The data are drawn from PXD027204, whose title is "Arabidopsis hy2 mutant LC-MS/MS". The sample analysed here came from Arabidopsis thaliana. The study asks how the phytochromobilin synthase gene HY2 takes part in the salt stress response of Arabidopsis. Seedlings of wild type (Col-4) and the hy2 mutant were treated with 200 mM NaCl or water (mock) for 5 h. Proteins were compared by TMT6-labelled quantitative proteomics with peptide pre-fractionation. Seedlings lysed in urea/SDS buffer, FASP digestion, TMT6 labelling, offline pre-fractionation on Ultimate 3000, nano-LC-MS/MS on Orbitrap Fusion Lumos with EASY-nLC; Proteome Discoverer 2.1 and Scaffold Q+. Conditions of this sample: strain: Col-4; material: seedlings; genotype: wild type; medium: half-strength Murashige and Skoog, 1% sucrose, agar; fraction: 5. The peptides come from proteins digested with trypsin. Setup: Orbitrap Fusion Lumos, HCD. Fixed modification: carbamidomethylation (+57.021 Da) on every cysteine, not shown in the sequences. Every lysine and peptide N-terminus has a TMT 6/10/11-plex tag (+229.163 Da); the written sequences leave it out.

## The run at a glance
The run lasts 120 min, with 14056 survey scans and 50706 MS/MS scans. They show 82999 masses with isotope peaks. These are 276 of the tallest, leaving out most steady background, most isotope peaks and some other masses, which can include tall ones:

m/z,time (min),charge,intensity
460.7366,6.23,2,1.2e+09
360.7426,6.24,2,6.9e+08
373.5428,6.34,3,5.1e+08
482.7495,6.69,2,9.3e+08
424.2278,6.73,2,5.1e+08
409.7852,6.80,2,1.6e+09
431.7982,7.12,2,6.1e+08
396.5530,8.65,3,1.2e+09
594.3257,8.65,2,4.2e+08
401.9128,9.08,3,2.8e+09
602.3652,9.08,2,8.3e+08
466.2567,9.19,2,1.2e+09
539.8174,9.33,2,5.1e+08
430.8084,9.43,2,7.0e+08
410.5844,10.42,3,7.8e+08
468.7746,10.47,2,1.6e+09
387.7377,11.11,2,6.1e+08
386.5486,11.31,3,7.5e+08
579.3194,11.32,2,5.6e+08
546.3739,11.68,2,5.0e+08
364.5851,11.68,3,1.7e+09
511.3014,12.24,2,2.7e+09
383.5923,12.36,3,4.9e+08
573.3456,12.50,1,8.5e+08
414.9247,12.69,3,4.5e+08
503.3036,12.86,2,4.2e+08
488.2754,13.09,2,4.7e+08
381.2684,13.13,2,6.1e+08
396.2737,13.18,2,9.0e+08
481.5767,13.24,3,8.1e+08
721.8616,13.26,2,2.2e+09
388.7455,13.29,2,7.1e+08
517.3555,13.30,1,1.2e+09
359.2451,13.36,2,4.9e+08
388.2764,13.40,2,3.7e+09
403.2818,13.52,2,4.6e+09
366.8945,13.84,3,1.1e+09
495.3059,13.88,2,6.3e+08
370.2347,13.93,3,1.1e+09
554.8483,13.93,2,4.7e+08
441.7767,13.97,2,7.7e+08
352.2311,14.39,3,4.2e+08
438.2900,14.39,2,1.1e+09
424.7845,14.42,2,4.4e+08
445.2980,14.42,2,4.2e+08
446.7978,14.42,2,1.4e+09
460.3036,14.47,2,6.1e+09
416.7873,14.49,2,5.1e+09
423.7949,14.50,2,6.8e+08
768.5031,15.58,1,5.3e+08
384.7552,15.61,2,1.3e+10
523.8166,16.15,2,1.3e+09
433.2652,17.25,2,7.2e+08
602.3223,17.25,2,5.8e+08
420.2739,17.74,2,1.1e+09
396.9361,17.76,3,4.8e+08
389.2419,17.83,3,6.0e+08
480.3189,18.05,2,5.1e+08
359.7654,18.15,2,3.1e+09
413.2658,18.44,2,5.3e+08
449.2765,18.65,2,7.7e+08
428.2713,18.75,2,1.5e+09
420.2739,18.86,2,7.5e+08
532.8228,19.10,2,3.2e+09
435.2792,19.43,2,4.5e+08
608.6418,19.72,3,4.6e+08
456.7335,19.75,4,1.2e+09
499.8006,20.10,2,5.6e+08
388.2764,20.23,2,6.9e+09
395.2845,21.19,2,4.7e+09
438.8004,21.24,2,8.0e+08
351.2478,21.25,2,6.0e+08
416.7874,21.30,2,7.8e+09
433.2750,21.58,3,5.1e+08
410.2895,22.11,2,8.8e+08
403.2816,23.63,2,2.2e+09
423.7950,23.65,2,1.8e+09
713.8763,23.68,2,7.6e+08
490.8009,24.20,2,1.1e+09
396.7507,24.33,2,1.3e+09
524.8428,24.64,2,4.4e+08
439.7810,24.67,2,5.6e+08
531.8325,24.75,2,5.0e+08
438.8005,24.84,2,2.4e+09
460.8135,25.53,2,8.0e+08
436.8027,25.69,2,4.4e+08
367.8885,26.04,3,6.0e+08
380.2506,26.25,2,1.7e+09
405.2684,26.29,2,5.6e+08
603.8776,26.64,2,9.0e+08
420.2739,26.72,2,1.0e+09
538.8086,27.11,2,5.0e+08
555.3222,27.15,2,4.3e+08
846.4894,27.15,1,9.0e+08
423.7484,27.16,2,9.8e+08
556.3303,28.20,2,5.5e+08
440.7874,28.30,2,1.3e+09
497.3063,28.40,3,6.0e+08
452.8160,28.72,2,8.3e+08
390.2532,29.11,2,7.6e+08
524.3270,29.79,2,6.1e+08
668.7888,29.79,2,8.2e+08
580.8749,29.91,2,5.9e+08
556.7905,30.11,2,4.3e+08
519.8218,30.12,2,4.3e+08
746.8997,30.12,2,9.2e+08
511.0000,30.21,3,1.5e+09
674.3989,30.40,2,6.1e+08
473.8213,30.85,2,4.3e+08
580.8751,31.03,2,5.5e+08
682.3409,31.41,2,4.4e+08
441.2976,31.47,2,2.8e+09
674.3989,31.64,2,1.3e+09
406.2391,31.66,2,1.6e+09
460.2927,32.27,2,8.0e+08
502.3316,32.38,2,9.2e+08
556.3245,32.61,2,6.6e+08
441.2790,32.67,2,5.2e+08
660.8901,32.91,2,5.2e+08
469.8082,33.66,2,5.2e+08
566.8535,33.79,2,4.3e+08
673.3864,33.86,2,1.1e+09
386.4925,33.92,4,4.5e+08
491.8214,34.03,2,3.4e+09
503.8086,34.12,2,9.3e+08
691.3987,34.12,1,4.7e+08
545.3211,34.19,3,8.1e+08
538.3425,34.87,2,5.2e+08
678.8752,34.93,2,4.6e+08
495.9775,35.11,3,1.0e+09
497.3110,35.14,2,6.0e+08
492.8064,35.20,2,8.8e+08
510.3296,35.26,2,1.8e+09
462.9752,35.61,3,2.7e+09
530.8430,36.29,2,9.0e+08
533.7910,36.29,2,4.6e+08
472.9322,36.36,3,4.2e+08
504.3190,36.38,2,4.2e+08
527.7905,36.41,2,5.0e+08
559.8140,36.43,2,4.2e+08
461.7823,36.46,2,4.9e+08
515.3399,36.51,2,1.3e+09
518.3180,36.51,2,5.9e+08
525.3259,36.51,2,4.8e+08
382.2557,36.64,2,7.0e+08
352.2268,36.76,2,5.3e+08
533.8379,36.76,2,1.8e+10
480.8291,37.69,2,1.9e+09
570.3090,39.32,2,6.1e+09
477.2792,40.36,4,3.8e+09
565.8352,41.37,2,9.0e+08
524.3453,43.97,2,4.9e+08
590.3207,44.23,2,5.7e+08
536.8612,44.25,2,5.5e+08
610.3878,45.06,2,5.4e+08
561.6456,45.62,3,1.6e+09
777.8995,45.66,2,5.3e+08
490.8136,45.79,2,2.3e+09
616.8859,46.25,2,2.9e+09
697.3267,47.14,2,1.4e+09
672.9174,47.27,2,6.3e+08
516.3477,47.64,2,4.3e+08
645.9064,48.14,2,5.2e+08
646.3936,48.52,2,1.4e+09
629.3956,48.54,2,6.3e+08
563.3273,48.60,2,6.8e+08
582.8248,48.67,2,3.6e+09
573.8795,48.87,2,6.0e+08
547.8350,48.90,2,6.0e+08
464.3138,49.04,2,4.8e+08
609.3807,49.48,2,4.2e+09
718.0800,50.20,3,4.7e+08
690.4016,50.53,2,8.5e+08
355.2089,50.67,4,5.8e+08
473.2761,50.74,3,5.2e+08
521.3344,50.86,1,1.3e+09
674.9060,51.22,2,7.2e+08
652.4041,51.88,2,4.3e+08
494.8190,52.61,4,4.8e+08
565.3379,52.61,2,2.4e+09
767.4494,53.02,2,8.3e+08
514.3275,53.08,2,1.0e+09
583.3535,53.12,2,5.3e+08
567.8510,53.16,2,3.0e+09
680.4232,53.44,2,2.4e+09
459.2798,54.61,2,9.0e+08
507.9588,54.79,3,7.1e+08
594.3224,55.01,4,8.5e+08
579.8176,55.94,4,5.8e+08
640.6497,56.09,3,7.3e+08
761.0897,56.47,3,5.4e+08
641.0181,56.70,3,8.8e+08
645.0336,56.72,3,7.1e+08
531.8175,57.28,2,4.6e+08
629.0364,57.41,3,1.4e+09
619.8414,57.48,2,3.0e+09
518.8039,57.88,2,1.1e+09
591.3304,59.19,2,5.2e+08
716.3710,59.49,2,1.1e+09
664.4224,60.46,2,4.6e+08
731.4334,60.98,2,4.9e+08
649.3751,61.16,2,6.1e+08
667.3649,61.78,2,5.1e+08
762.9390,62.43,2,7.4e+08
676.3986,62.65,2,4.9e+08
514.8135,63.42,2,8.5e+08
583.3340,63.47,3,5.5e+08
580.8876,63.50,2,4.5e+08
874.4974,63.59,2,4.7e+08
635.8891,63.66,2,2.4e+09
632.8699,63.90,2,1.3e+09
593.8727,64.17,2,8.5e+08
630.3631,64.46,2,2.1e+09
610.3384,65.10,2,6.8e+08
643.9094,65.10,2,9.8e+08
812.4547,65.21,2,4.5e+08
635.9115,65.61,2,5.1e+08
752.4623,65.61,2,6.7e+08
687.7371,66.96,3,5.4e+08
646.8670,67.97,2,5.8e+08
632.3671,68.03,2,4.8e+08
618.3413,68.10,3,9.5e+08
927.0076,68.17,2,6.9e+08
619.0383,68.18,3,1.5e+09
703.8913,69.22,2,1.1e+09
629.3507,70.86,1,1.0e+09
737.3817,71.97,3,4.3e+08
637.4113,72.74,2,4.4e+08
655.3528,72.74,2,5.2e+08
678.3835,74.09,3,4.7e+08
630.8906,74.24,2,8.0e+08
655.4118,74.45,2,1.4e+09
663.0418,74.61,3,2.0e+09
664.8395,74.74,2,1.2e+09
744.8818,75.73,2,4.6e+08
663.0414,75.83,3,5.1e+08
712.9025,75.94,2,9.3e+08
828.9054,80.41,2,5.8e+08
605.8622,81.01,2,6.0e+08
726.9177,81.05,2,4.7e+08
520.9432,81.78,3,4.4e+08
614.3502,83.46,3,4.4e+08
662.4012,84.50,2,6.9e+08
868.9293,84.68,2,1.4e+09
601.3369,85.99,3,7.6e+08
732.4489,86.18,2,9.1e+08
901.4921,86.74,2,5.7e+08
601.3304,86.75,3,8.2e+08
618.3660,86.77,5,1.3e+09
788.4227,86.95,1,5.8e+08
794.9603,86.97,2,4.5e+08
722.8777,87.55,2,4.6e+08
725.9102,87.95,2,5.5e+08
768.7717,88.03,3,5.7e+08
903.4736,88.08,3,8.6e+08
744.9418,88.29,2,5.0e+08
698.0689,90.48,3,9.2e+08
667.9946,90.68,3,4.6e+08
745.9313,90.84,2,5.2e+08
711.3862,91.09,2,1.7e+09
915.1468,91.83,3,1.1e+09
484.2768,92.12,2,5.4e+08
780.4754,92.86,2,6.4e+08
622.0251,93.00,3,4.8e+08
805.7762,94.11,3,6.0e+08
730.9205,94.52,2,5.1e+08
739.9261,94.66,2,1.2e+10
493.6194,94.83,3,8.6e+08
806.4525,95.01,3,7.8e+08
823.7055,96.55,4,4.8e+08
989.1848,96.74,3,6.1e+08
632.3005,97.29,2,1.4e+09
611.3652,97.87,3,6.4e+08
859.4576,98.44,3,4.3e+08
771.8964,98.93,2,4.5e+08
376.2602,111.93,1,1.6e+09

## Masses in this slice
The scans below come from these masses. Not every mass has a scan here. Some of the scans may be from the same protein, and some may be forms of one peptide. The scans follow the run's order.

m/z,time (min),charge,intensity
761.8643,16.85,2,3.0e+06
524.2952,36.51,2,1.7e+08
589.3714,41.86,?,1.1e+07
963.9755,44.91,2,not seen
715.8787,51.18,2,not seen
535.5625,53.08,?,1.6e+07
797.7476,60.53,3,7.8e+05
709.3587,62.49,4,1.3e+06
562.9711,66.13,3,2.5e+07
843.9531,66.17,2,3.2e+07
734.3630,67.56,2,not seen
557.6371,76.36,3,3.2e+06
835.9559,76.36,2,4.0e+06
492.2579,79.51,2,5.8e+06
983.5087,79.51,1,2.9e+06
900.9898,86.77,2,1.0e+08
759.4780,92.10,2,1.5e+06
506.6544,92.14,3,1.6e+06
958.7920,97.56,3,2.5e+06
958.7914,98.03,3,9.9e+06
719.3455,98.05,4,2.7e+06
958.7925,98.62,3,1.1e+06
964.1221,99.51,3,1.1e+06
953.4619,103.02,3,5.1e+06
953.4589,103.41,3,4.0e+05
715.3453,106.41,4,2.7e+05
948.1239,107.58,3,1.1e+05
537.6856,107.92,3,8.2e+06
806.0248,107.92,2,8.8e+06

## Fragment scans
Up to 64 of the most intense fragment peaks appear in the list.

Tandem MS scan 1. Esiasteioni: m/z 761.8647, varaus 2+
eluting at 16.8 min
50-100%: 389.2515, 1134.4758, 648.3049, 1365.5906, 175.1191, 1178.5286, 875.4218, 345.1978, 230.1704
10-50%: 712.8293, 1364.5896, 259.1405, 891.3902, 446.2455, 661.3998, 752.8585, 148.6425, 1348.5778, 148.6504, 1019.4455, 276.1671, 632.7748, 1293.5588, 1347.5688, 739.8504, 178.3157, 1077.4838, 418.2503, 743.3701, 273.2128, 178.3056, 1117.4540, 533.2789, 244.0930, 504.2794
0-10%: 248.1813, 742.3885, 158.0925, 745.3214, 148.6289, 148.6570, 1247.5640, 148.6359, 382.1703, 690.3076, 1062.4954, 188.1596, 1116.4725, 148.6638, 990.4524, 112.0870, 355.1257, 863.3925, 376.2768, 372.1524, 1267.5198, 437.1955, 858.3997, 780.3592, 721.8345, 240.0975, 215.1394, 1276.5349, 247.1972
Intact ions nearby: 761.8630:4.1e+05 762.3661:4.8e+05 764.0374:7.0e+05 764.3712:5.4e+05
Likeliest peptide: DTSDDQQDITR (very strong)
Matched peaks:
175.12 → y1+
276.17 → y2+
389.25 → y3+
504.28 → y4+
875.42 → y7+
990.45 → y8+
1077.48 → y9+
1178.53 → y10+
345.20 → b1+
446.25 → b2+
533.28 → b3+
648.30 → b4+
891.39 → b6+
1019.45 → b7+
1134.48 → b8+
1247.56 → b9+
158.09 → y1-NH3+
259.14 → y2-NH3+
742.39 → y6-H2O+
743.37 → y6-NH3+
858.40 → y7-NH3+
745.32 → b5-H2O+
1116.47 → b8-H2O+
1117.45 → b8-NH3+
418.25 → a2+
863.39 → a6+
752.86 → precursor-H2O++
215.14 → int. IT
244.09 → int. DQ
372.15 → int. DQQ
112.09 → imm R-NH3
230.17 → intact tag

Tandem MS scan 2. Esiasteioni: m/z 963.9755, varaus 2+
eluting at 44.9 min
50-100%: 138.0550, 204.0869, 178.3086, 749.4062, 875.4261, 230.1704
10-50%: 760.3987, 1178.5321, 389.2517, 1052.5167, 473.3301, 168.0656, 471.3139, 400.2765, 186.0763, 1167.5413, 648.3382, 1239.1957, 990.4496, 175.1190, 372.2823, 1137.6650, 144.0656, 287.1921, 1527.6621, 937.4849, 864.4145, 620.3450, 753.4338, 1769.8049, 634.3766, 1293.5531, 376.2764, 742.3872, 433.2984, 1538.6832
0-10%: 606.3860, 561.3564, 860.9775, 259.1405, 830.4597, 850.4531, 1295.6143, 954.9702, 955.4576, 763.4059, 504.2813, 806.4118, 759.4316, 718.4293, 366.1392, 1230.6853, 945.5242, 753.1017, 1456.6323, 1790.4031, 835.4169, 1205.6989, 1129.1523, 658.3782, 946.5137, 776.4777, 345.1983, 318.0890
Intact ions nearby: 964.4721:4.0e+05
Against scan 1, the neutral mass is about 404.22 Da heavier. Recurring here: scan 1's y1+, y3+, y4+, y7+, y8+ and y10+. Shifted by that mass: scan 1's b1+ to 749.41 (b5+ here), b2+ to 850.45 (b6+ here), b3+ to 937.48 (b7+ here), b4+ to 1052.52 (b8+ here), b8+ to 1538.68 (b12+ here).
Likeliest peptide: GLAYDTSDDQQDITR (strong)
Matched peaks:
175.12 → y1+
389.25 → y3+
504.28 → y4+
760.40 → y6+
875.43 → y7+
990.45 → y8+
1178.53 → y10+
1293.55 → y11+
1456.63 → y12+
1527.66 → y13+
287.19 → b1+
400.28 → b2+
471.31 → b3+
634.38 → b4+
749.41 → b5+
850.45 → b6+
937.48 → b7+
1052.52 → b8+
1167.54 → b9+
1538.68 → b12+
259.14 → y2-NH3+
742.39 → y6-H2O+
372.28 → a2+
606.39 → a4+
954.97 → precursor-H2O++
955.46 → precursor-NH3++
230.17 → intact tag

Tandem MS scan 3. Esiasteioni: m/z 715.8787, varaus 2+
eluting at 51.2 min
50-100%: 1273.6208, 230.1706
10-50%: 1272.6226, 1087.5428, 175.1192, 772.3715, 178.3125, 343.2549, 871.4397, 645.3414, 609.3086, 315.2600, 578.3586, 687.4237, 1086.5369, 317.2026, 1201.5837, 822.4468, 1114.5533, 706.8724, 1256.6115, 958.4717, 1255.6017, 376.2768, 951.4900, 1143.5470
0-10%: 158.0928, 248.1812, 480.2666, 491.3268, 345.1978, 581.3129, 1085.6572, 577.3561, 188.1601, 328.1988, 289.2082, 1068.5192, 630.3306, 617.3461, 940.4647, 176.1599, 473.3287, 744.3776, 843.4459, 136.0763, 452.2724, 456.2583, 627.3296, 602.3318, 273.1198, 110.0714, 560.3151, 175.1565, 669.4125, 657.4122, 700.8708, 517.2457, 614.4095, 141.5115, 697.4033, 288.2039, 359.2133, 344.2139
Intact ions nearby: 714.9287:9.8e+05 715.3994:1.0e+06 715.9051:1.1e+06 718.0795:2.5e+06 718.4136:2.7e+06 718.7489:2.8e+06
Likeliest peptide: SYEYVSQGLR (very strong)
Matched peaks:
175.12 → y1+
288.20 → y2+
560.32 → y5+
822.45 → y7+
951.49 → y8+
1114.55 → y9+
317.20 → b1+
480.27 → b2+
609.31 → b3+
772.37 → b4+
871.44 → b5+
958.47 → b6+
1086.54 → b7+
1143.55 → b8+
158.09 → y1-NH3+
328.20 → y3-NH3+
456.26 → y4-NH3+
940.46 → b6-H2O+
1068.52 → b7-H2O+
289.21 → a1+
452.27 → a2+
581.31 → a3+
744.38 → a4+
843.45 → a5+
706.87 → precursor-H2O++
273.12 → int. SQG
136.08 → imm Y
230.17 → intact tag

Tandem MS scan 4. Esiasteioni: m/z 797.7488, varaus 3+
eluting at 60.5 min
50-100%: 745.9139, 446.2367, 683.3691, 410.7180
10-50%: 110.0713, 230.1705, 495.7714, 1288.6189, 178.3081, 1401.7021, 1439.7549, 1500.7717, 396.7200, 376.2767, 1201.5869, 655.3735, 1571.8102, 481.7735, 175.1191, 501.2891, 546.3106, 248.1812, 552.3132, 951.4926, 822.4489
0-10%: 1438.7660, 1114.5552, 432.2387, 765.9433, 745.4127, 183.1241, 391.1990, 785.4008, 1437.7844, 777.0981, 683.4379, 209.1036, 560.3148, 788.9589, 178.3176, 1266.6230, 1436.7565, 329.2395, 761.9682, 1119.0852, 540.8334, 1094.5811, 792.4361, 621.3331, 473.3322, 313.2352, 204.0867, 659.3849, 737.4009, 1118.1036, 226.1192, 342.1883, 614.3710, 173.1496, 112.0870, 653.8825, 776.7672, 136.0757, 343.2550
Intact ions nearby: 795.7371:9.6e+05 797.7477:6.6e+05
Compared with scan 3, the neutral mass is about 960.48 Da heavier. Shared peaks include scan 3's y1+, y5+, y7+, y8+ and y9+.
Likeliest peptide: GTGTHHAVLSSYEYVSQGLR (very strong)
Matched peaks:
175.12 → y1+
560.31 → y5+
659.38 → y6+
822.45 → y7+
951.49 → y8+
1114.56 → y9+
1201.59 → y10+
1288.62 → y11+
1401.70 → y12+
1500.77 → y13+
1571.81 → y14+
546.31 → b4+
683.37 → b5+
342.19 → b5++
410.72 → b6++
446.24 → b7++
495.77 → b8++
552.31 → b9++
785.40 → b13++
655.37 → a5+
209.10 → int. HA
110.07 → imm H
112.09 → imm R-NH3
136.08 → imm Y
230.17 → intact tag

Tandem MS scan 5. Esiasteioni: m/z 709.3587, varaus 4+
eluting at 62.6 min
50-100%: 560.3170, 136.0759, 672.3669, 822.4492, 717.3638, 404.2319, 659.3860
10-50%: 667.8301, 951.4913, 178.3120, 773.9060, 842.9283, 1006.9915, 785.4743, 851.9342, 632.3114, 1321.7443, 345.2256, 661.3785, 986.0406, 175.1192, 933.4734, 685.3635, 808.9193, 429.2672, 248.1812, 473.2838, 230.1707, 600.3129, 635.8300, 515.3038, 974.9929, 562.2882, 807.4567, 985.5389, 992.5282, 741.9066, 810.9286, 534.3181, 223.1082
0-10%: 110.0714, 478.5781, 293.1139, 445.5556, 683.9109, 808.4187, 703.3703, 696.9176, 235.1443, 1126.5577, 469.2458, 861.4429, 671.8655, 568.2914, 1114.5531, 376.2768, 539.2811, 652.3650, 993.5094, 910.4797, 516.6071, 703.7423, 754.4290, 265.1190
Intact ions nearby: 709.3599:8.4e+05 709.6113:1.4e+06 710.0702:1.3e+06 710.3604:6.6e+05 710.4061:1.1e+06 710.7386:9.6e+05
Relative to scan 4, this peptide measures about 443.18 Da heavier. Shared peaks include that scan's y1+, y5+, y6+, y7+, y8+ and y9+. Moved by the same mass, divided by the ion's charge: that scan's b5+ to 1126.56 (b9+ here), b6++ to 632.31 (b10++ here), b7++ to 667.83 (b11++ here), b8++ to 717.36 (b12++ here), b9++ to 773.91 (b13++ here).
Likeliest peptide: QAPM[Oxidation]GTGTHHAVLSSYEYVSQGLR (strong); alternatively QAPMGTGTH[Oxidation]HAVLSSYEYVSQGLR (very weak)
Matched peaks, taking the likeliest candidate:
175.12 → y1+
345.23 → y3+
473.28 → y4+
560.32 → y5+
659.39 → y6+
822.45 → y7+
951.49 → y8+
1114.55 → y9+
429.27 → b2+
1126.56 → b9+
632.31 → b10++
667.83 → b11++
445.56 → b11+++
717.36 → b12++
478.58 → b12+++
773.91 → b13++
1006.99 → b17++
933.47 → y8-H2O+
808.42 → b14-H2O++
851.93 → b15-H2O++
265.12 → int. YE-CO
293.11 → int. YE
110.07 → imm H
136.08 → imm Y
230.17 → intact tag
808.92 → b14-H2O++ M+1

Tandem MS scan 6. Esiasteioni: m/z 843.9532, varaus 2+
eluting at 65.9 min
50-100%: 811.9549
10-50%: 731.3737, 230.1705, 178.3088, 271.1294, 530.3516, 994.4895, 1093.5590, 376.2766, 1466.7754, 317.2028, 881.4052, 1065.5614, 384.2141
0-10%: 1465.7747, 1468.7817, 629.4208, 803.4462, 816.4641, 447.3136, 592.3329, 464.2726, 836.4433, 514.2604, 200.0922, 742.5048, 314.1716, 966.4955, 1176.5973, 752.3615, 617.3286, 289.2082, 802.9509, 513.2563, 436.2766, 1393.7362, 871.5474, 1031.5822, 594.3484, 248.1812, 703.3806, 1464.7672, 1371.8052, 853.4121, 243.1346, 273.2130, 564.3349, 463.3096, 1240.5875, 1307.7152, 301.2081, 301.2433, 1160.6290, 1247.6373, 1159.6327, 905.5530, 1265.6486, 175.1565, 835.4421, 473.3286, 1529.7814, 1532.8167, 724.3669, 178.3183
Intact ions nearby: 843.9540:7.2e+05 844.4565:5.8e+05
Likeliest peptide: SFQCELVM[Oxidation]AK (very strong)
Matched peaks:
376.28 → y1+
447.31 → y2+
594.35 → y3+
317.20 → b1+
464.27 → b2+
592.33 → b3+
752.36 → b4+
881.41 → b5+
994.49 → b6+
1093.56 → b7+
1240.59 → b8+
530.35 → y3-CH4SO+
629.42 → y4-CH4SO+
742.50 → y5-CH4SO+
871.55 → y6-CH4SO+
1031.58 → y7-CH4SO+
1159.63 → y8-CH4SO+
1176.60 → b8-CH4SO+
1247.64 → b9-CH4SO+
289.21 → a1+
436.28 → a2+
564.33 → a3+
724.37 → a4+
853.41 → a5+
966.50 → a6+
1065.56 → a7+
811.95 → precursor-CH4SO++
835.44 → precursor-NH3++
230.17 → intact tag
1160.63 → y8-CH4SO+ M+1

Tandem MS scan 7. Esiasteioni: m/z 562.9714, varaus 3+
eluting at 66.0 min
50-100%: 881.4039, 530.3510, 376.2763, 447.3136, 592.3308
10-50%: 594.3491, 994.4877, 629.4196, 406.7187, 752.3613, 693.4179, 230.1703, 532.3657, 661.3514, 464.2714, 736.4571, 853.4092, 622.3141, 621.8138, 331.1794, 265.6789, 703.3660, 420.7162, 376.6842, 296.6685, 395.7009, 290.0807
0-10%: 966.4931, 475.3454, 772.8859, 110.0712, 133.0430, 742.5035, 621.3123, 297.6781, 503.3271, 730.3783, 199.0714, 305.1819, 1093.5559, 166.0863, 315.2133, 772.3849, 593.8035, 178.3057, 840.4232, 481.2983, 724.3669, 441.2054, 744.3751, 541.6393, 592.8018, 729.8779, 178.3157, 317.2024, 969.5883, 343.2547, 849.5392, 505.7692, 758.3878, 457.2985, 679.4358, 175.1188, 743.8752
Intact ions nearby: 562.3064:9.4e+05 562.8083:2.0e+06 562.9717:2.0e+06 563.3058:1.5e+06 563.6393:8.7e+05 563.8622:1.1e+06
The same neutral mass as scan 6, at another charge and at about the same time. Recurring here: scan 6's b3+, b4+, b5+, b6+, b7+, y1+, y2+ and y3+.
Likeliest peptide: SFQCELVM[Oxidation]AK (very strong)
Matched peaks:
376.28 → y1+
447.31 → y2+
594.35 → y3+
297.68 → y3++
693.42 → y4+
317.20 → b1+
464.27 → b2+
592.33 → b3+
752.36 → b4+
881.40 → b5+
994.49 → b6+
1093.56 → b7+
530.35 → y3-CH4SO+
265.68 → y3-CH4SO++
629.42 → y4-CH4SO+
742.50 → y5-CH4SO+
724.37 → a4+
853.41 → a5+
966.49 → a6+
541.64 → precursor-CH4SO+++
290.08 → int. CE
133.04 → imm C(cam)
230.17 → intact tag

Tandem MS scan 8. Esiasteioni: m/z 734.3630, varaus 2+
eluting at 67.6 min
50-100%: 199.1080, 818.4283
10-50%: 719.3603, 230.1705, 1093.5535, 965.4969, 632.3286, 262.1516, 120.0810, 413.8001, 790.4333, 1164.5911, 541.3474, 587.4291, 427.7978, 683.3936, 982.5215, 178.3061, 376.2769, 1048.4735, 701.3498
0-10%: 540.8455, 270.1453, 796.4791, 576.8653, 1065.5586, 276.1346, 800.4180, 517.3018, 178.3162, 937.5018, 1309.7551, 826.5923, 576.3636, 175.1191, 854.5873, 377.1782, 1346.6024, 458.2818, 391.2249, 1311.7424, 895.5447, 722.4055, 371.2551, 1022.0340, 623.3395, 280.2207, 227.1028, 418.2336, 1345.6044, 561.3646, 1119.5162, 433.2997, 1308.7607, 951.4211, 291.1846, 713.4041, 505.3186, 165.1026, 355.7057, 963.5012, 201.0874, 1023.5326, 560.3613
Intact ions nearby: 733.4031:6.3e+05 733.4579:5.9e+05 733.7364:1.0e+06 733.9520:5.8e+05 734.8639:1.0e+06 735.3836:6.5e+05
Likeliest peptide: GMVDSVFQAPMG (very strong)
Matched peaks:
951.42 → y9+
418.23 → b2+
517.30 → b3+
632.33 → b4+
719.36 → b5+
818.43 → b6+
965.50 → b7+
1093.55 → b8+
1164.59 → b9+
701.35 → b5-H2O+
800.42 → b6-H2O+
790.43 → a6+
937.50 → a7+
1065.56 → a8+
120.08 → imm F
230.17 → intact tag

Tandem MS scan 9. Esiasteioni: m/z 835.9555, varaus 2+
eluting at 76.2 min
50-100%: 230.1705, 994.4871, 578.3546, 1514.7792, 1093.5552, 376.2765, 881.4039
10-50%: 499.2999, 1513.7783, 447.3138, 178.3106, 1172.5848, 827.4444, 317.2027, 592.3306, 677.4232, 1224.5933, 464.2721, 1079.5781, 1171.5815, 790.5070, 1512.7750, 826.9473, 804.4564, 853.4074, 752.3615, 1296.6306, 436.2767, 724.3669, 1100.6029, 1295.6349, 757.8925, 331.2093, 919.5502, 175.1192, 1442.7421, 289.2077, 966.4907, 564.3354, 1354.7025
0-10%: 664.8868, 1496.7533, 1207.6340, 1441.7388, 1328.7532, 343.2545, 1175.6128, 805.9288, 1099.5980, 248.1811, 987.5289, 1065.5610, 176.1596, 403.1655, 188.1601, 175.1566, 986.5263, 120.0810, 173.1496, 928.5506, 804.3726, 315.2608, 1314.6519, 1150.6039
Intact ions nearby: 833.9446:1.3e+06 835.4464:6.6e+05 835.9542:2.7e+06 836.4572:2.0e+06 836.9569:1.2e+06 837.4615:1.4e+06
Relative to scan 6, the neutral mass is about 16.00 Da lighter. Recurring here: scan 6's b2+, b3+, b4+, b5+, b6+, b7+, y1+ and y2+. Moved by the same mass: that scan's b8+ to 1224.59, y3+ to 578.35.
Likeliest peptide: SFQCELVMAK (very strong)
Matched peaks:
376.28 → y1+
447.31 → y2+
578.35 → y3+
677.42 → y4+
790.51 → y5+
919.55 → y6+
1079.58 → y7+
1207.63 → y8+
1354.70 → y9+
317.20 → b1+
464.27 → b2+
592.33 → b3+
752.36 → b4+
881.40 → b5+
994.49 → b6+
1093.56 → b7+
1224.59 → b8+
1295.63 → b9+
289.21 → a1+
436.28 → a2+
564.34 → a3+
724.37 → a4+
853.41 → a5+
966.49 → a6+
1065.56 → a7+
826.95 → precursor-H2O++
827.44 → precursor-NH3++
403.17 → int. CEL
120.08 → imm F
230.17 → intact tag
1296.63 → b9+ M+1

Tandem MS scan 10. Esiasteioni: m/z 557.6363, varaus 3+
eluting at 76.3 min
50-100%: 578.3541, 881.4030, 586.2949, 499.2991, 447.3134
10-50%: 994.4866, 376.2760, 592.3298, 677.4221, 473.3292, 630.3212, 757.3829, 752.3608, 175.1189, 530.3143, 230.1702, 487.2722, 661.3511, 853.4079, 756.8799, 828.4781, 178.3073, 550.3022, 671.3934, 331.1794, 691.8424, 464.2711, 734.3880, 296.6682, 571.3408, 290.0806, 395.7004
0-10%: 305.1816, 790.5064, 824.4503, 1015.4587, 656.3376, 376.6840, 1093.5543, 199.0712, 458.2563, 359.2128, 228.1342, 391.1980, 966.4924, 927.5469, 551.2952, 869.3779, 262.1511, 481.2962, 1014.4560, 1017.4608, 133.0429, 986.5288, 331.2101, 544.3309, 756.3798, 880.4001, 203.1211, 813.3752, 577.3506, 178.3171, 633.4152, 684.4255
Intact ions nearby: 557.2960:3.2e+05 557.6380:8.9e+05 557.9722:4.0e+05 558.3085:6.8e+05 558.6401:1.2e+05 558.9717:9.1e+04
Same neutral mass as scan 9, at another charge and at about the same time. The peaks in common include that scan's b5+, b6+, b7+, y1+, y2+, y3+, y4+ and y5+.
Likeliest peptide: SFQCELVMAK (strong)
Matched peaks:
376.28 → y1+
447.31 → y2+
578.35 → y3+
677.42 → y4+
790.51 → y5+
464.27 → b2+
592.33 → b3+
752.36 → b4+
881.40 → b5+
994.49 → b6+
1093.55 → b7+
853.41 → a5+
966.49 → a6+
290.08 → int. CE
133.04 → imm C(cam)
230.17 → intact tag
Probably mixed in: NNLISGVIPSDVGR [z=3] - y1+ 175.12, y3+ 331.21, b2+ 458.26, b3+ 571.34, y6+ 630.32, b4+ 684.43, b6+ 828.48, b7+ 927.55, y10+ 986.53

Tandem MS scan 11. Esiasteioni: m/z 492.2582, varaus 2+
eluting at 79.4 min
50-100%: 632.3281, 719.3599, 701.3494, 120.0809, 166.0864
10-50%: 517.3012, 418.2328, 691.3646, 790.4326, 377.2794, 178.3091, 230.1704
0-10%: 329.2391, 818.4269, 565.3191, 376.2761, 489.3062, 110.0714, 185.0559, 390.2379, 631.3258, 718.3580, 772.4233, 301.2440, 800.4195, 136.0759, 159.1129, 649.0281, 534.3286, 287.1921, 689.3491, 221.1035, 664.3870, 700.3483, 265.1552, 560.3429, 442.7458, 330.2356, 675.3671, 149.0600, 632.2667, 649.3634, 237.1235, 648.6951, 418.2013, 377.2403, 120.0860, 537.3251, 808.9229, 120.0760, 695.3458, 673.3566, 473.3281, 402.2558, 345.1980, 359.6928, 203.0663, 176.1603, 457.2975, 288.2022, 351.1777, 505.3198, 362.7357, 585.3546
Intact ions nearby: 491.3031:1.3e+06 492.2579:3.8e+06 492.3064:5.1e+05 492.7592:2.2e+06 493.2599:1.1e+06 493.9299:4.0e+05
Against scan 8, the neutral mass is about 484.21 Da lighter. The peaks in common include that scan's b2+, b3+, b4+, b5+ and b6+.
Likeliest peptide: GMVDSVF (very strong)
Matched peaks:
166.09 → y1+
265.16 → y2+
287.19 → b1+
418.23 → b2+
517.30 → b3+
632.33 → b4+
719.36 → b5+
818.43 → b6+
701.35 → b5-H2O+
800.42 → b6-H2O+
390.24 → a2+
489.31 → a3+
691.36 → a5+
790.43 → a6+
185.06 → int. DS-H2O
203.07 → int. DS
120.08 → imm F
230.17 → intact tag

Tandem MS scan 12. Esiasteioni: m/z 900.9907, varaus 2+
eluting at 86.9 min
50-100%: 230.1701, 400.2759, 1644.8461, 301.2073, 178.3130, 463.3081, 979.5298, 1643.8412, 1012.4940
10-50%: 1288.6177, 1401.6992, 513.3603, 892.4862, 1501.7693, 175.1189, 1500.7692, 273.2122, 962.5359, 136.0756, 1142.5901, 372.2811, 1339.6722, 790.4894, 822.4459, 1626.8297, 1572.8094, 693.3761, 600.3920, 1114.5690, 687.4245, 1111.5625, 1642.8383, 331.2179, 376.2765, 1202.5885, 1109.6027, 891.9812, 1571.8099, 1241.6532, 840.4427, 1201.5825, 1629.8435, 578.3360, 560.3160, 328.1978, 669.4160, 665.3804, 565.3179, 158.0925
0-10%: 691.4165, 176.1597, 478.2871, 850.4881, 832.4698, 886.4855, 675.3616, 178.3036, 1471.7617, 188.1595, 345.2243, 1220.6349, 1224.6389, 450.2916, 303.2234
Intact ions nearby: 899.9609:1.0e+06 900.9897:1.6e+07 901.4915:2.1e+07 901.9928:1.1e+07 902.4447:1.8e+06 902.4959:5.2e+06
Compared with scan 3, this peptide measures about 370.22 Da heavier. The peaks in common include scan 3's y1+, y5+ and y7+. Shifted by that mass: scan 3's b1+ to 687.42 (b5+ here), b2+ to 850.49 (b6+ here), b3+ to 979.53 (b7+ here), b4+ to 1142.59 (b8+ here), b5+ to 1241.65 (b9+ here).
Likeliest peptide: AVLSSYEYVSQGLR (very strong)
Matched peaks:
175.12 → y1+
345.22 → y3+
560.32 → y5+
822.45 → y7+
1201.58 → y10+
1288.62 → y11+
1401.70 → y12+
1500.77 → y13+
301.21 → b1+
400.28 → b2+
513.36 → b3+
600.39 → b4+
687.42 → b5+
850.49 → b6+
979.53 → b7+
1142.59 → b8+
1241.65 → b9+
158.09 → y1-NH3+
328.20 → y3-NH3+
669.42 → b5-H2O+
832.47 → b6-H2O+
273.21 → a1+
372.28 → a2+
891.98 → precursor-H2O++
136.08 → imm Y
230.17 → intact tag
1202.59 → y10+ M+1
1501.77 → y13+ M+1

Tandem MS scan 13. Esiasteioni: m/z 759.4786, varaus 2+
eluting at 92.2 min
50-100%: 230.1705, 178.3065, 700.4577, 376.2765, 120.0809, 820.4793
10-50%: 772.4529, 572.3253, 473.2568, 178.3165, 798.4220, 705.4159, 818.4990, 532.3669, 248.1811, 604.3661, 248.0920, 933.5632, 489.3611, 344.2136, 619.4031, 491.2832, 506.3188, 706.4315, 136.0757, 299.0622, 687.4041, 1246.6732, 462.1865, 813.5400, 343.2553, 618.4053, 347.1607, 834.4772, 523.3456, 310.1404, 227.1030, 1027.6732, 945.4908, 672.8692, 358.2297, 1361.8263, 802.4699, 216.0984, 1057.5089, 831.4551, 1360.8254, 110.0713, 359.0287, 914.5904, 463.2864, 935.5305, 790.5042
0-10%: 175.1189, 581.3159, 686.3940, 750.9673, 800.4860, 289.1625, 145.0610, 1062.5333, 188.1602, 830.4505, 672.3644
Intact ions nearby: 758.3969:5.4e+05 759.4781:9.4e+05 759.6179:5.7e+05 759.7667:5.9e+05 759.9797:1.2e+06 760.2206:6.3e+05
Likeliest peptide: NFLTLPNIK (very strong)
Matched peaks:
376.28 → y1+
489.36 → y2+
700.46 → y4+
813.54 → y5+
914.59 → y6+
1027.67 → y7+
344.21 → b1+
491.28 → b2+
604.37 → b3+
705.42 → b4+
818.50 → b5+
687.40 → b4-H2O+
800.49 → b5-H2O+
463.29 → a2+
790.50 → a5+
750.97 → precursor-NH3++
120.08 → imm F
230.17 → intact tag

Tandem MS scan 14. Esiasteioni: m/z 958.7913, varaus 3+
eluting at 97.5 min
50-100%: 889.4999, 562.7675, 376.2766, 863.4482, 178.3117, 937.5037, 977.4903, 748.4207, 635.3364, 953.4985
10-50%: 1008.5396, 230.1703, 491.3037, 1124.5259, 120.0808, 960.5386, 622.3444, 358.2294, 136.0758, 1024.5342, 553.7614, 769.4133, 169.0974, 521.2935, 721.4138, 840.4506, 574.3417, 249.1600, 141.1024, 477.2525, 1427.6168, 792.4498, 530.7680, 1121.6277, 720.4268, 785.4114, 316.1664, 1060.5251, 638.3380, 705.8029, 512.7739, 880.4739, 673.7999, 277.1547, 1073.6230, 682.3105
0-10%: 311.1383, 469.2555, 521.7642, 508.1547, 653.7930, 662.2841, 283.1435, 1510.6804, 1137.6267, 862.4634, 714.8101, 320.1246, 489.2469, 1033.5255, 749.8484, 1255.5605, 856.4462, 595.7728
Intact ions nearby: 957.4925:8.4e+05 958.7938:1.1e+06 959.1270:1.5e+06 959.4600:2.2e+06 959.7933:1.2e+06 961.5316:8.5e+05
Likeliest peptide: QYNLDNM[Oxidation]MDGFYIAPAFM[Oxidation]DK (moderate); alternatively QYNLDNM[Oxidation]M[Oxidation]DGFYIAPAFMDK (very weak)
Matched peaks, taking the likeliest candidate:
376.28 → y1+
491.30 → y2+
638.34 → y3+
785.41 → y4+
856.45 → y5+
953.50 → y6+
477.25 → y6++
1024.53 → y7+
512.77 → y7++
1137.63 → y8+
358.23 → b1+
521.29 → b2+
635.34 → b3+
748.42 → b4+
863.45 → b5+
977.49 → b6+
1124.53 → b7+
1255.56 → b8+
1427.62 → b10+
574.34 → y3-CH4SO+
721.41 → y4-CH4SO+
792.45 → y5-CH4SO+
889.50 → y6-CH4SO+
960.54 → y7-CH4SO+
1073.62 → y8-CH4SO+
1060.53 → b7-CH4SO+
1510.68 → b11-CH4SO+
720.43 → a4+
141.10 → int. AP-CO
169.10 → int. AP
249.16 → int. YI-CO
277.15 → int. YI
283.14 → int. FY-CO
311.14 → int. FY
316.17 → int. PAF
320.12 → int. DGF
508.15 → int. DNM[Oxidation]M
120.08 → imm F
136.08 → imm Y
230.17 → intact tag

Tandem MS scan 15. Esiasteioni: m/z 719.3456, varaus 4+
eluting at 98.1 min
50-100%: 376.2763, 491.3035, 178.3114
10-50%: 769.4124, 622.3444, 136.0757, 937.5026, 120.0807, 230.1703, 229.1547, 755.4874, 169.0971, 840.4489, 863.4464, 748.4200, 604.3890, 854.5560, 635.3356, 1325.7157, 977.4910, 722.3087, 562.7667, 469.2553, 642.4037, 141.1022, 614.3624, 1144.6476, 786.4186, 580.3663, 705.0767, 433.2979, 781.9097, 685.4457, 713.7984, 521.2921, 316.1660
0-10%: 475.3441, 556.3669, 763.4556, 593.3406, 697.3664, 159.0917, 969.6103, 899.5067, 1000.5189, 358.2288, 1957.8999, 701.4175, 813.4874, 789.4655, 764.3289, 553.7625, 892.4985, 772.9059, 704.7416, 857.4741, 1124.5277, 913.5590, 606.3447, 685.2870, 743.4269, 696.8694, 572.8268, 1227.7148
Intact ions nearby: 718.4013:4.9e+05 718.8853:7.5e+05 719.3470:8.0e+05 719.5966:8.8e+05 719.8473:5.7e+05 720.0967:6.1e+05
Likeliest peptide: QYNLDNM[Oxidation]M[Oxidation]DGFYIAPAFMDK (very strong)
Matched peaks:
376.28 → y1+
491.30 → y2+
622.34 → y3+
769.41 → y4+
840.45 → y5+
937.50 → y6+
469.26 → y6++
358.23 → b1+
521.29 → b2+
635.34 → b3+
748.42 → b4+
863.45 → b5+
977.49 → b6+
1124.53 → b7+
141.10 → int. AP-CO
169.10 → int. AP
316.17 → int. PAF
120.08 → imm F
136.08 → imm Y
230.17 → intact tag

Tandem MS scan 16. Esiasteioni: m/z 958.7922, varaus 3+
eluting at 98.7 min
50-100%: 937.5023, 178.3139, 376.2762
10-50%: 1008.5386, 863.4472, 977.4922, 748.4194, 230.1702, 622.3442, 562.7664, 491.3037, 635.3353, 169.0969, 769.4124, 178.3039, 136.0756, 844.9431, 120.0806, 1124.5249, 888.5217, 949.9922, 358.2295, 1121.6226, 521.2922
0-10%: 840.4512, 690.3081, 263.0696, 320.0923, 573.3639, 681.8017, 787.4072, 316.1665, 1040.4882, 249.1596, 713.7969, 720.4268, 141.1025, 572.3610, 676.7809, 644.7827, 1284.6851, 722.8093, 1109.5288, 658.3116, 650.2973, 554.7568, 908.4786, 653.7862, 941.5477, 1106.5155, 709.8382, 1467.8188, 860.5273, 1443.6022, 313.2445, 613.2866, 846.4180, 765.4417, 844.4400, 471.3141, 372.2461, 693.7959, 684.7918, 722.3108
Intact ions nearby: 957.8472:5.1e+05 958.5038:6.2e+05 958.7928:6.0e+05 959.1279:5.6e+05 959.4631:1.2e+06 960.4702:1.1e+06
The same neutral mass as scan 15, at another charge. Shared peaks include scan 15's b6+, b7+, y1+, y2+, y3+, y4+, y5+ and y6+.
Likeliest peptide: QYNLDNM[Oxidation]M[Oxidation]DGFYIAPAFMDK (very strong)
Matched peaks:
376.28 → y1+
491.30 → y2+
622.34 → y3+
769.41 → y4+
840.45 → y5+
937.50 → y6+
1008.54 → y7+
1121.62 → y8+
1284.69 → y9+
358.23 → b1+
521.29 → b2+
635.34 → b3+
748.42 → b4+
863.45 → b5+
977.49 → b6+
1124.52 → b7+
1443.60 → b10+
846.42 → b5-NH3+
1106.52 → b7-H2O+
720.43 → a4+
141.10 → int. AP-CO
169.10 → int. AP
263.07 → int. M[Oxidation]D
316.17 → int. PAF
320.09 → int. M[Oxidation]DG
120.08 → imm F
136.08 → imm Y
230.17 → intact tag

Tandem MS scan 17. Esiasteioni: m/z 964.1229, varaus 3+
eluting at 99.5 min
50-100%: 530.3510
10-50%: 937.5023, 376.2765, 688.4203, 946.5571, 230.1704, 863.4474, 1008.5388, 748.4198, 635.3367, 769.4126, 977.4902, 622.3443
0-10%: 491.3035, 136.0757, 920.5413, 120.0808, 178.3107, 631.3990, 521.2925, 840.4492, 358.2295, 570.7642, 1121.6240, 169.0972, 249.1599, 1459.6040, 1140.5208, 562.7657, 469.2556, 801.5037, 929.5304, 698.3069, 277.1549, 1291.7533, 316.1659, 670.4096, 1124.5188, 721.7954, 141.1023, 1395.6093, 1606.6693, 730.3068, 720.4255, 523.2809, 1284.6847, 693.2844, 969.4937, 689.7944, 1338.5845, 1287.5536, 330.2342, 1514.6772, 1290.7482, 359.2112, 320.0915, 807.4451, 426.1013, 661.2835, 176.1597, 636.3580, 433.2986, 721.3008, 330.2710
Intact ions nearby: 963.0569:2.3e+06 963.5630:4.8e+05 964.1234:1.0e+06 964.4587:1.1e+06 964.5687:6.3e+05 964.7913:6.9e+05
Compared with scan 16, the neutral mass is about 15.99 Da heavier. Recurring here: that scan's y2+, y3+, y4+, y5+, y6+, y7+, y8+ and y9+. Moved by the same mass: scan 16's b7+ to 1140.52, b10+ to 1459.60.
Likeliest peptide: QYNLDNM[Dioxidation]M[Oxidation]DGFYIAPAFMDK (strong)
Matched peaks:
376.28 → y1+
491.30 → y2+
622.34 → y3+
769.41 → y4+
840.45 → y5+
937.50 → y6+
469.26 → y6++
1008.54 → y7+
1121.62 → y8+
1284.68 → y9+
358.23 → b1+
521.29 → b2+
635.34 → b3+
748.42 → b4+
863.45 → b5+
977.49 → b6+
1140.52 → b7+
1287.55 → b8+
1459.60 → b10+
1606.67 → b11+
1338.58 → b9-CH4SO+
1395.61 → b10-CH4SO+
330.23 → a1+
720.43 → a4+
141.10 → int. AP-CO
169.10 → int. AP
249.16 → int. YI-CO
277.15 → int. YI
316.17 → int. PAF
320.09 → int. M[Oxidation]DG
426.10 → int. M[Dioxidation]M[Oxidation]D
120.08 → imm F
136.08 → imm Y
230.17 → intact tag

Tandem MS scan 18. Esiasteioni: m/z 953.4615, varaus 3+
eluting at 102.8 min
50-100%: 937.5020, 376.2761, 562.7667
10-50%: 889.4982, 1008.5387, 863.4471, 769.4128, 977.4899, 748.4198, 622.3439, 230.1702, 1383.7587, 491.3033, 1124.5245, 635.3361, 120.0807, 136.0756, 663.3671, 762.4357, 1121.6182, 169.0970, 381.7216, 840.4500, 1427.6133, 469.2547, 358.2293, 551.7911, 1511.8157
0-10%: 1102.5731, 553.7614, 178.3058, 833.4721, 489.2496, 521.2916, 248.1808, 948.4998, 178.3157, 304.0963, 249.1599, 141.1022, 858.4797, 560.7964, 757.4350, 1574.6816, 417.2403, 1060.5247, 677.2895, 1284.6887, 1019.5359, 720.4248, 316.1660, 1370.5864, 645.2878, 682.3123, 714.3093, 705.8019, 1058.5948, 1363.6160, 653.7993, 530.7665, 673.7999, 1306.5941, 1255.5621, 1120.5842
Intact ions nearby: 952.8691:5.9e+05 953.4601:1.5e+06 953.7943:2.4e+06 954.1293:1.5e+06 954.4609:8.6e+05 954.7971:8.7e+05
Compared with scan 15, this peptide measures about 15.99 Da lighter. The peaks in common include scan 15's b7+, y1+, y2+, y3+, y4+, y5+, y6+ and y6++.
Likeliest peptide: QYNLDNM[Oxidation]MDGFYIAPAFMDK (very strong)
Matched peaks:
376.28 → y1+
491.30 → y2+
622.34 → y3+
769.41 → y4+
840.45 → y5+
937.50 → y6+
469.25 → y6++
1008.54 → y7+
1121.62 → y8+
1284.69 → y9+
358.23 → b1+
521.29 → b2+
635.34 → b3+
748.42 → b4+
863.45 → b5+
977.49 → b6+
1124.52 → b7+
1255.56 → b8+
1370.59 → b9+
1427.61 → b10+
1574.68 → b11+
1060.52 → b7-CH4SO+
1306.59 → b9-CH4SO+
1363.62 → b10-CH4SO+
720.42 → a4+
141.10 → int. AP-CO
169.10 → int. AP
304.10 → int. MDG
316.17 → int. PAF
120.08 → imm F
136.08 → imm Y
230.17 → intact tag

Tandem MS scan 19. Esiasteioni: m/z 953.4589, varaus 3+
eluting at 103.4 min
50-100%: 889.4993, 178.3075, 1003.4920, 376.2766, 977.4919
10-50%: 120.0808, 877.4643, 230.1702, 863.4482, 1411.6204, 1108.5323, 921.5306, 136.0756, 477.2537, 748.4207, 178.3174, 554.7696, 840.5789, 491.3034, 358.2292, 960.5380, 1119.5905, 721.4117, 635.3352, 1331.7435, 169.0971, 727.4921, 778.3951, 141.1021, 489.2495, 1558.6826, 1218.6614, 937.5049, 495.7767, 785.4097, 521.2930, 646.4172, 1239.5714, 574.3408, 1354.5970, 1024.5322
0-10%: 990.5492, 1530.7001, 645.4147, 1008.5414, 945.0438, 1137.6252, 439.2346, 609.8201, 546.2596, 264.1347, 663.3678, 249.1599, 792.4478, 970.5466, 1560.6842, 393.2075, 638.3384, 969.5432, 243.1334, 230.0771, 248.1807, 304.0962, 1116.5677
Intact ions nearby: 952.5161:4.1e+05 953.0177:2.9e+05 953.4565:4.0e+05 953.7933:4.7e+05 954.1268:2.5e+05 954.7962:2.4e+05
The same precursor as scan 18. A modification may sit on another residue here, which would move the fragments between the two sites. Recurring here: scan 18's b1+, b2+, b3+, b4+, b5+, b6+, y1+ and y2+.
Likeliest peptide: QYNLDNMMDGFYIAPAFM[Oxidation]DK (very strong)
Matched peaks:
376.28 → y1+
491.30 → y2+
638.34 → y3+
785.41 → y4+
393.21 → y4++
477.25 → y6++
1024.53 → y7+
1137.63 → y8+
358.23 → b1+
521.29 → b2+
635.34 → b3+
748.42 → b4+
863.45 → b5+
977.49 → b6+
1108.53 → b7+
1239.57 → b8+
1354.60 → b9+
1411.62 → b10+
1558.68 → b11+
574.34 → y3-CH4SO+
721.41 → y4-CH4SO+
792.45 → y5-CH4SO+
889.50 → y6-CH4SO+
960.54 → y7-CH4SO+
1530.70 → a11+
304.10 → int. MDG
120.08 → imm F
136.08 → imm Y
230.17 → intact tag

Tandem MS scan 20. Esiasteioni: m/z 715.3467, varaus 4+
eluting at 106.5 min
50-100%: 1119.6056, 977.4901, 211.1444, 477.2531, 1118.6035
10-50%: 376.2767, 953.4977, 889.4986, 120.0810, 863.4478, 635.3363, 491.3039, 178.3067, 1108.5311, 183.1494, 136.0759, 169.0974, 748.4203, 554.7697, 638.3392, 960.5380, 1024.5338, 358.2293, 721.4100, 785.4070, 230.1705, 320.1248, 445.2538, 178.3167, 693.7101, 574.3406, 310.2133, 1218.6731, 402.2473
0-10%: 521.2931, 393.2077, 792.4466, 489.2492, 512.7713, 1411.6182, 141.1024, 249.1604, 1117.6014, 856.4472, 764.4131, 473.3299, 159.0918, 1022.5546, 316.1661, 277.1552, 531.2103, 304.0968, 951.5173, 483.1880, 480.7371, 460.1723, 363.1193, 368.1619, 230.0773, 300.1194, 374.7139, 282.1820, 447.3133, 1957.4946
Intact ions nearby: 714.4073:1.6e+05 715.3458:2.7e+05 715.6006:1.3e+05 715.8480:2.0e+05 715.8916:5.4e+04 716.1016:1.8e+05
The same neutral mass as scan 19, at another charge, but 3 min later. Recurring here: scan 19's b10+, y1+, y2+, y3+, y4+, y4++, y6++ and y7+.
Likeliest peptide: QYNLDNMMDGFYIAPAFM[Oxidation]DK (very strong)
Matched peaks:
376.28 → y1+
491.30 → y2+
638.34 → y3+
785.41 → y4+
393.21 → y4++
856.45 → y5+
953.50 → y6+
477.25 → y6++
1024.53 → y7+
512.77 → y7++
358.23 → b1+
521.29 → b2+
635.34 → b3+
748.42 → b4+
863.45 → b5+
977.49 → b6+
1108.53 → b7+
1411.62 → b10+
574.34 → y3-CH4SO+
721.41 → y4-CH4SO+
792.45 → y5-CH4SO+
889.50 → y6-CH4SO+
445.25 → y6-CH4SO++
960.54 → y7-CH4SO+
1119.61 → y8-H2O+
141.10 → int. AP-CO
169.10 → int. AP
230.08 → int. DN
249.16 → int. YI-CO
277.16 → int. YI
282.18 → int. IAP
304.10 → int. MDG
316.17 → int. PAF
320.12 → int. DGF
368.16 → int. GFY
483.19 → int. DGFY
120.08 → imm F
136.08 → imm Y
230.17 → intact tag

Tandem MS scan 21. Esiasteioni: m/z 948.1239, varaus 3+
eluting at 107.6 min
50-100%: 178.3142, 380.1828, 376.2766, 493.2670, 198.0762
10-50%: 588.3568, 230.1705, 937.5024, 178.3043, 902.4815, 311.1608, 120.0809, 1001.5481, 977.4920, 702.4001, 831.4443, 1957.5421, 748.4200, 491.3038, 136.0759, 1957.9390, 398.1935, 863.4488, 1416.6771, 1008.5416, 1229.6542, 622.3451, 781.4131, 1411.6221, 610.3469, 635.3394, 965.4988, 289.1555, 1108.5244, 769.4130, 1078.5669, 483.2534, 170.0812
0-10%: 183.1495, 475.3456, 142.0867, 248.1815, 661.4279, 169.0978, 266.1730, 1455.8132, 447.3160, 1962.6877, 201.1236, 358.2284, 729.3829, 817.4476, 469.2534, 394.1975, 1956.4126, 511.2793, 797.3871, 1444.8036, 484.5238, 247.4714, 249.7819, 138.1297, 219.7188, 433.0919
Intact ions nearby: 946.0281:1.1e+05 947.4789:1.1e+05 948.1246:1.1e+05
Compared with scan 19, this peptide measures about 16.00 Da lighter. The peaks in common include that scan's b3+, b4+, b5+, b6+, b7+, b10+, y1+ and y2+. Shifted by that mass, divided by the ion's charge: scan 19's y3+ to 622.35, y4+ to 769.41, y6++ to 469.25, y7+ to 1008.54.
Likeliest peptide: QYNLDNMMDGFYIAPAFMDK (very strong)
Matched peaks:
376.28 → y1+
491.30 → y2+
622.35 → y3+
769.41 → y4+
937.50 → y6+
469.25 → y6++
1008.54 → y7+
358.23 → b1+
635.34 → b3+
748.42 → b4+
863.45 → b5+
977.49 → b6+
1108.52 → b7+
1411.62 → b10+
120.08 → imm F
136.08 → imm Y
230.17 → intact tag

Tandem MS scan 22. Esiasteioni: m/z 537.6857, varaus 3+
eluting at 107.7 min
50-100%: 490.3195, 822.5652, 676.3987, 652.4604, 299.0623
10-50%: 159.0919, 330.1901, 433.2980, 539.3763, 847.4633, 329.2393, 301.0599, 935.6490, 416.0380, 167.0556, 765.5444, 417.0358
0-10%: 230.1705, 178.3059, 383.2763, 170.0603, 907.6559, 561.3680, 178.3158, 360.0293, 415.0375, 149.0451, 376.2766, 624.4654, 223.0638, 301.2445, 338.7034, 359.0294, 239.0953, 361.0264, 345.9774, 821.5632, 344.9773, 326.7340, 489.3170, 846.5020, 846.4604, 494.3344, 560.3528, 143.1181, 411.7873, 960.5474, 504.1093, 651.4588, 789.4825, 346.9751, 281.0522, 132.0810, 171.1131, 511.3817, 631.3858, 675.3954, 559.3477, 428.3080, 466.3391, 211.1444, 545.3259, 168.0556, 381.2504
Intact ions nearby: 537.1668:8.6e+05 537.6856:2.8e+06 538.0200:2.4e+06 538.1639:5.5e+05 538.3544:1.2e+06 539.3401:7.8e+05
Likeliest peptide: VPLILGIWGGK (very strong)
Matched peaks:
376.28 → y1+
433.30 → y2+
490.32 → y3+
676.40 → y4+
338.70 → y4++
789.48 → y5+
846.50 → y6+
329.24 → b1+
539.38 → b3+
652.46 → b4+
765.54 → b5+
822.57 → b6+
935.65 → b7+
330.19 → y4-NH3++
301.24 → a1+
511.38 → a3+
624.47 → a4+
907.66 → a7+
143.12 → int. LG-CO
171.11 → int. LG
211.14 → int. PL
494.33 → int. PLILG
159.09 → imm W
230.17 → intact tag

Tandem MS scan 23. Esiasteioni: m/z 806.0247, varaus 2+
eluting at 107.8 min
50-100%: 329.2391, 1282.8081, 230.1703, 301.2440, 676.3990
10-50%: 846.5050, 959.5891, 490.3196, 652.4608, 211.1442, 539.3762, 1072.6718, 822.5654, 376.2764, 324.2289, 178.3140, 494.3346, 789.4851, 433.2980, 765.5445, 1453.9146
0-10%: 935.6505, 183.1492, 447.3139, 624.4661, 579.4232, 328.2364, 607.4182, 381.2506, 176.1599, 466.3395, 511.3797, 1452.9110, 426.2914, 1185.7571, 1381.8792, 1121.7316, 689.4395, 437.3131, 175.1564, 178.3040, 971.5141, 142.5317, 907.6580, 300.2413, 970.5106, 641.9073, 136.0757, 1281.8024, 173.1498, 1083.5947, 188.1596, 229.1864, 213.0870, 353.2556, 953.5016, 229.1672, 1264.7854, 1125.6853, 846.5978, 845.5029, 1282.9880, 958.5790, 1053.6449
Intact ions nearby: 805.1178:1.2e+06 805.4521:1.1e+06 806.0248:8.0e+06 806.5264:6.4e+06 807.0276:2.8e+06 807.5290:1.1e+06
Same neutral mass as scan 22, at another charge and at about the same time. The peaks in common include that scan's b6+, b7+, y1+, y2+, y3+, y4+, y5+ and y6+.
Likeliest peptide: VPLILGIWGGK (very strong)
Matched peaks:
376.28 → y1+
433.30 → y2+
490.32 → y3+
676.40 → y4+
789.49 → y5+
846.51 → y6+
959.59 → y7+
1072.67 → y8+
1185.76 → y9+
1282.81 → y10+
641.91 → y10++
329.24 → b1+
426.29 → b2+
539.38 → b3+
652.46 → b4+
765.54 → b5+
822.57 → b6+
935.65 → b7+
1121.73 → b8+
301.24 → a1+
511.38 → a3+
624.47 → a4+
907.66 → a7+
183.15 → int. PL-CO
211.14 → int. PL
324.23 → int. PLI
437.31 → int. PLIL
494.33 → int. PLILG
607.42 → int. PLILGI
230.17 → intact tag

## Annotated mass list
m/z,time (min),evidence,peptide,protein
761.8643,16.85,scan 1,DTSDDQQDITR,RCA
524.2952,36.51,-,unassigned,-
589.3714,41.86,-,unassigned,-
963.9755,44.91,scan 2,GLAYDTSDDQQDITR,RCA
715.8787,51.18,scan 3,SYEYVSQGLR,RCA
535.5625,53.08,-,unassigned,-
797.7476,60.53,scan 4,GTGTHHAVLSSYEYVSQGLR,RCA
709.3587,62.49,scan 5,QAPM[Oxidation]GTGTHHAVLSSYEYVSQGLR (site uncertain),RCA
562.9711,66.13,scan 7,SFQCELVM[Oxidation]AK,RCA
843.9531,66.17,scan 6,SFQCELVM[Oxidation]AK,RCA
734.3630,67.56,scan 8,GMVDSVFQAPMG,RCA
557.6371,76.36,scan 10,SFQCELVMAK,RCA
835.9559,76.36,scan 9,SFQCELVMAK,RCA
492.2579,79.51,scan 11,GMVDSVF,RCA
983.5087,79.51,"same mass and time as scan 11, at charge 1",GMVDSVF,RCA
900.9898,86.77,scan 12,AVLSSYEYVSQGLR,RCA
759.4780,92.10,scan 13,NFLTLPNIK,RCA
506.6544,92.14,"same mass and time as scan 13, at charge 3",NFLTLPNIK,RCA
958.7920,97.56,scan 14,QYNLDNM[Oxidation]MDGFYIAPAFM[Oxidation]DK (site uncertain),RCA
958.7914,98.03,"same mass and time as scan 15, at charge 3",QYNLDNM[Oxidation]M[Oxidation]DGFYIAPAFMDK,RCA
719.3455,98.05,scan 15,QYNLDNM[Oxidation]M[Oxidation]DGFYIAPAFMDK,RCA
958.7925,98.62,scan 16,QYNLDNM[Oxidation]M[Oxidation]DGFYIAPAFMDK,RCA
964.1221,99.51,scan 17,QYNLDNM[Dioxidation]M[Oxidation]DGFYIAPAFMDK,RCA
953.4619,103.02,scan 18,QYNLDNM[Oxidation]MDGFYIAPAFMDK,RCA
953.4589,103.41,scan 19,QYNLDNMMDGFYIAPAFM[Oxidation]DK,RCA
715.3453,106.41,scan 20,QYNLDNMMDGFYIAPAFM[Oxidation]DK,RCA
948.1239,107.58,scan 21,QYNLDNMMDGFYIAPAFMDK,RCA
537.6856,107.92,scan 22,VPLILGIWGGK,RCA
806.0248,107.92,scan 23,VPLILGIWGGK,RCA

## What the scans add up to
- Scans 1, 2, 3, 4, 5, 6, 7, 8, 9, 10, 11, 12, 13, 14, 15, 16, 17, 18, 19, 20, 21, 22 and 23: 12 peptides of Ribulose bisphosphate carboxylase/oxygenase activase, chloroplastic (RCA, P10896). These scans cover residues 73-87, 90-140, 148-167 and 172-181 of its 474 residues.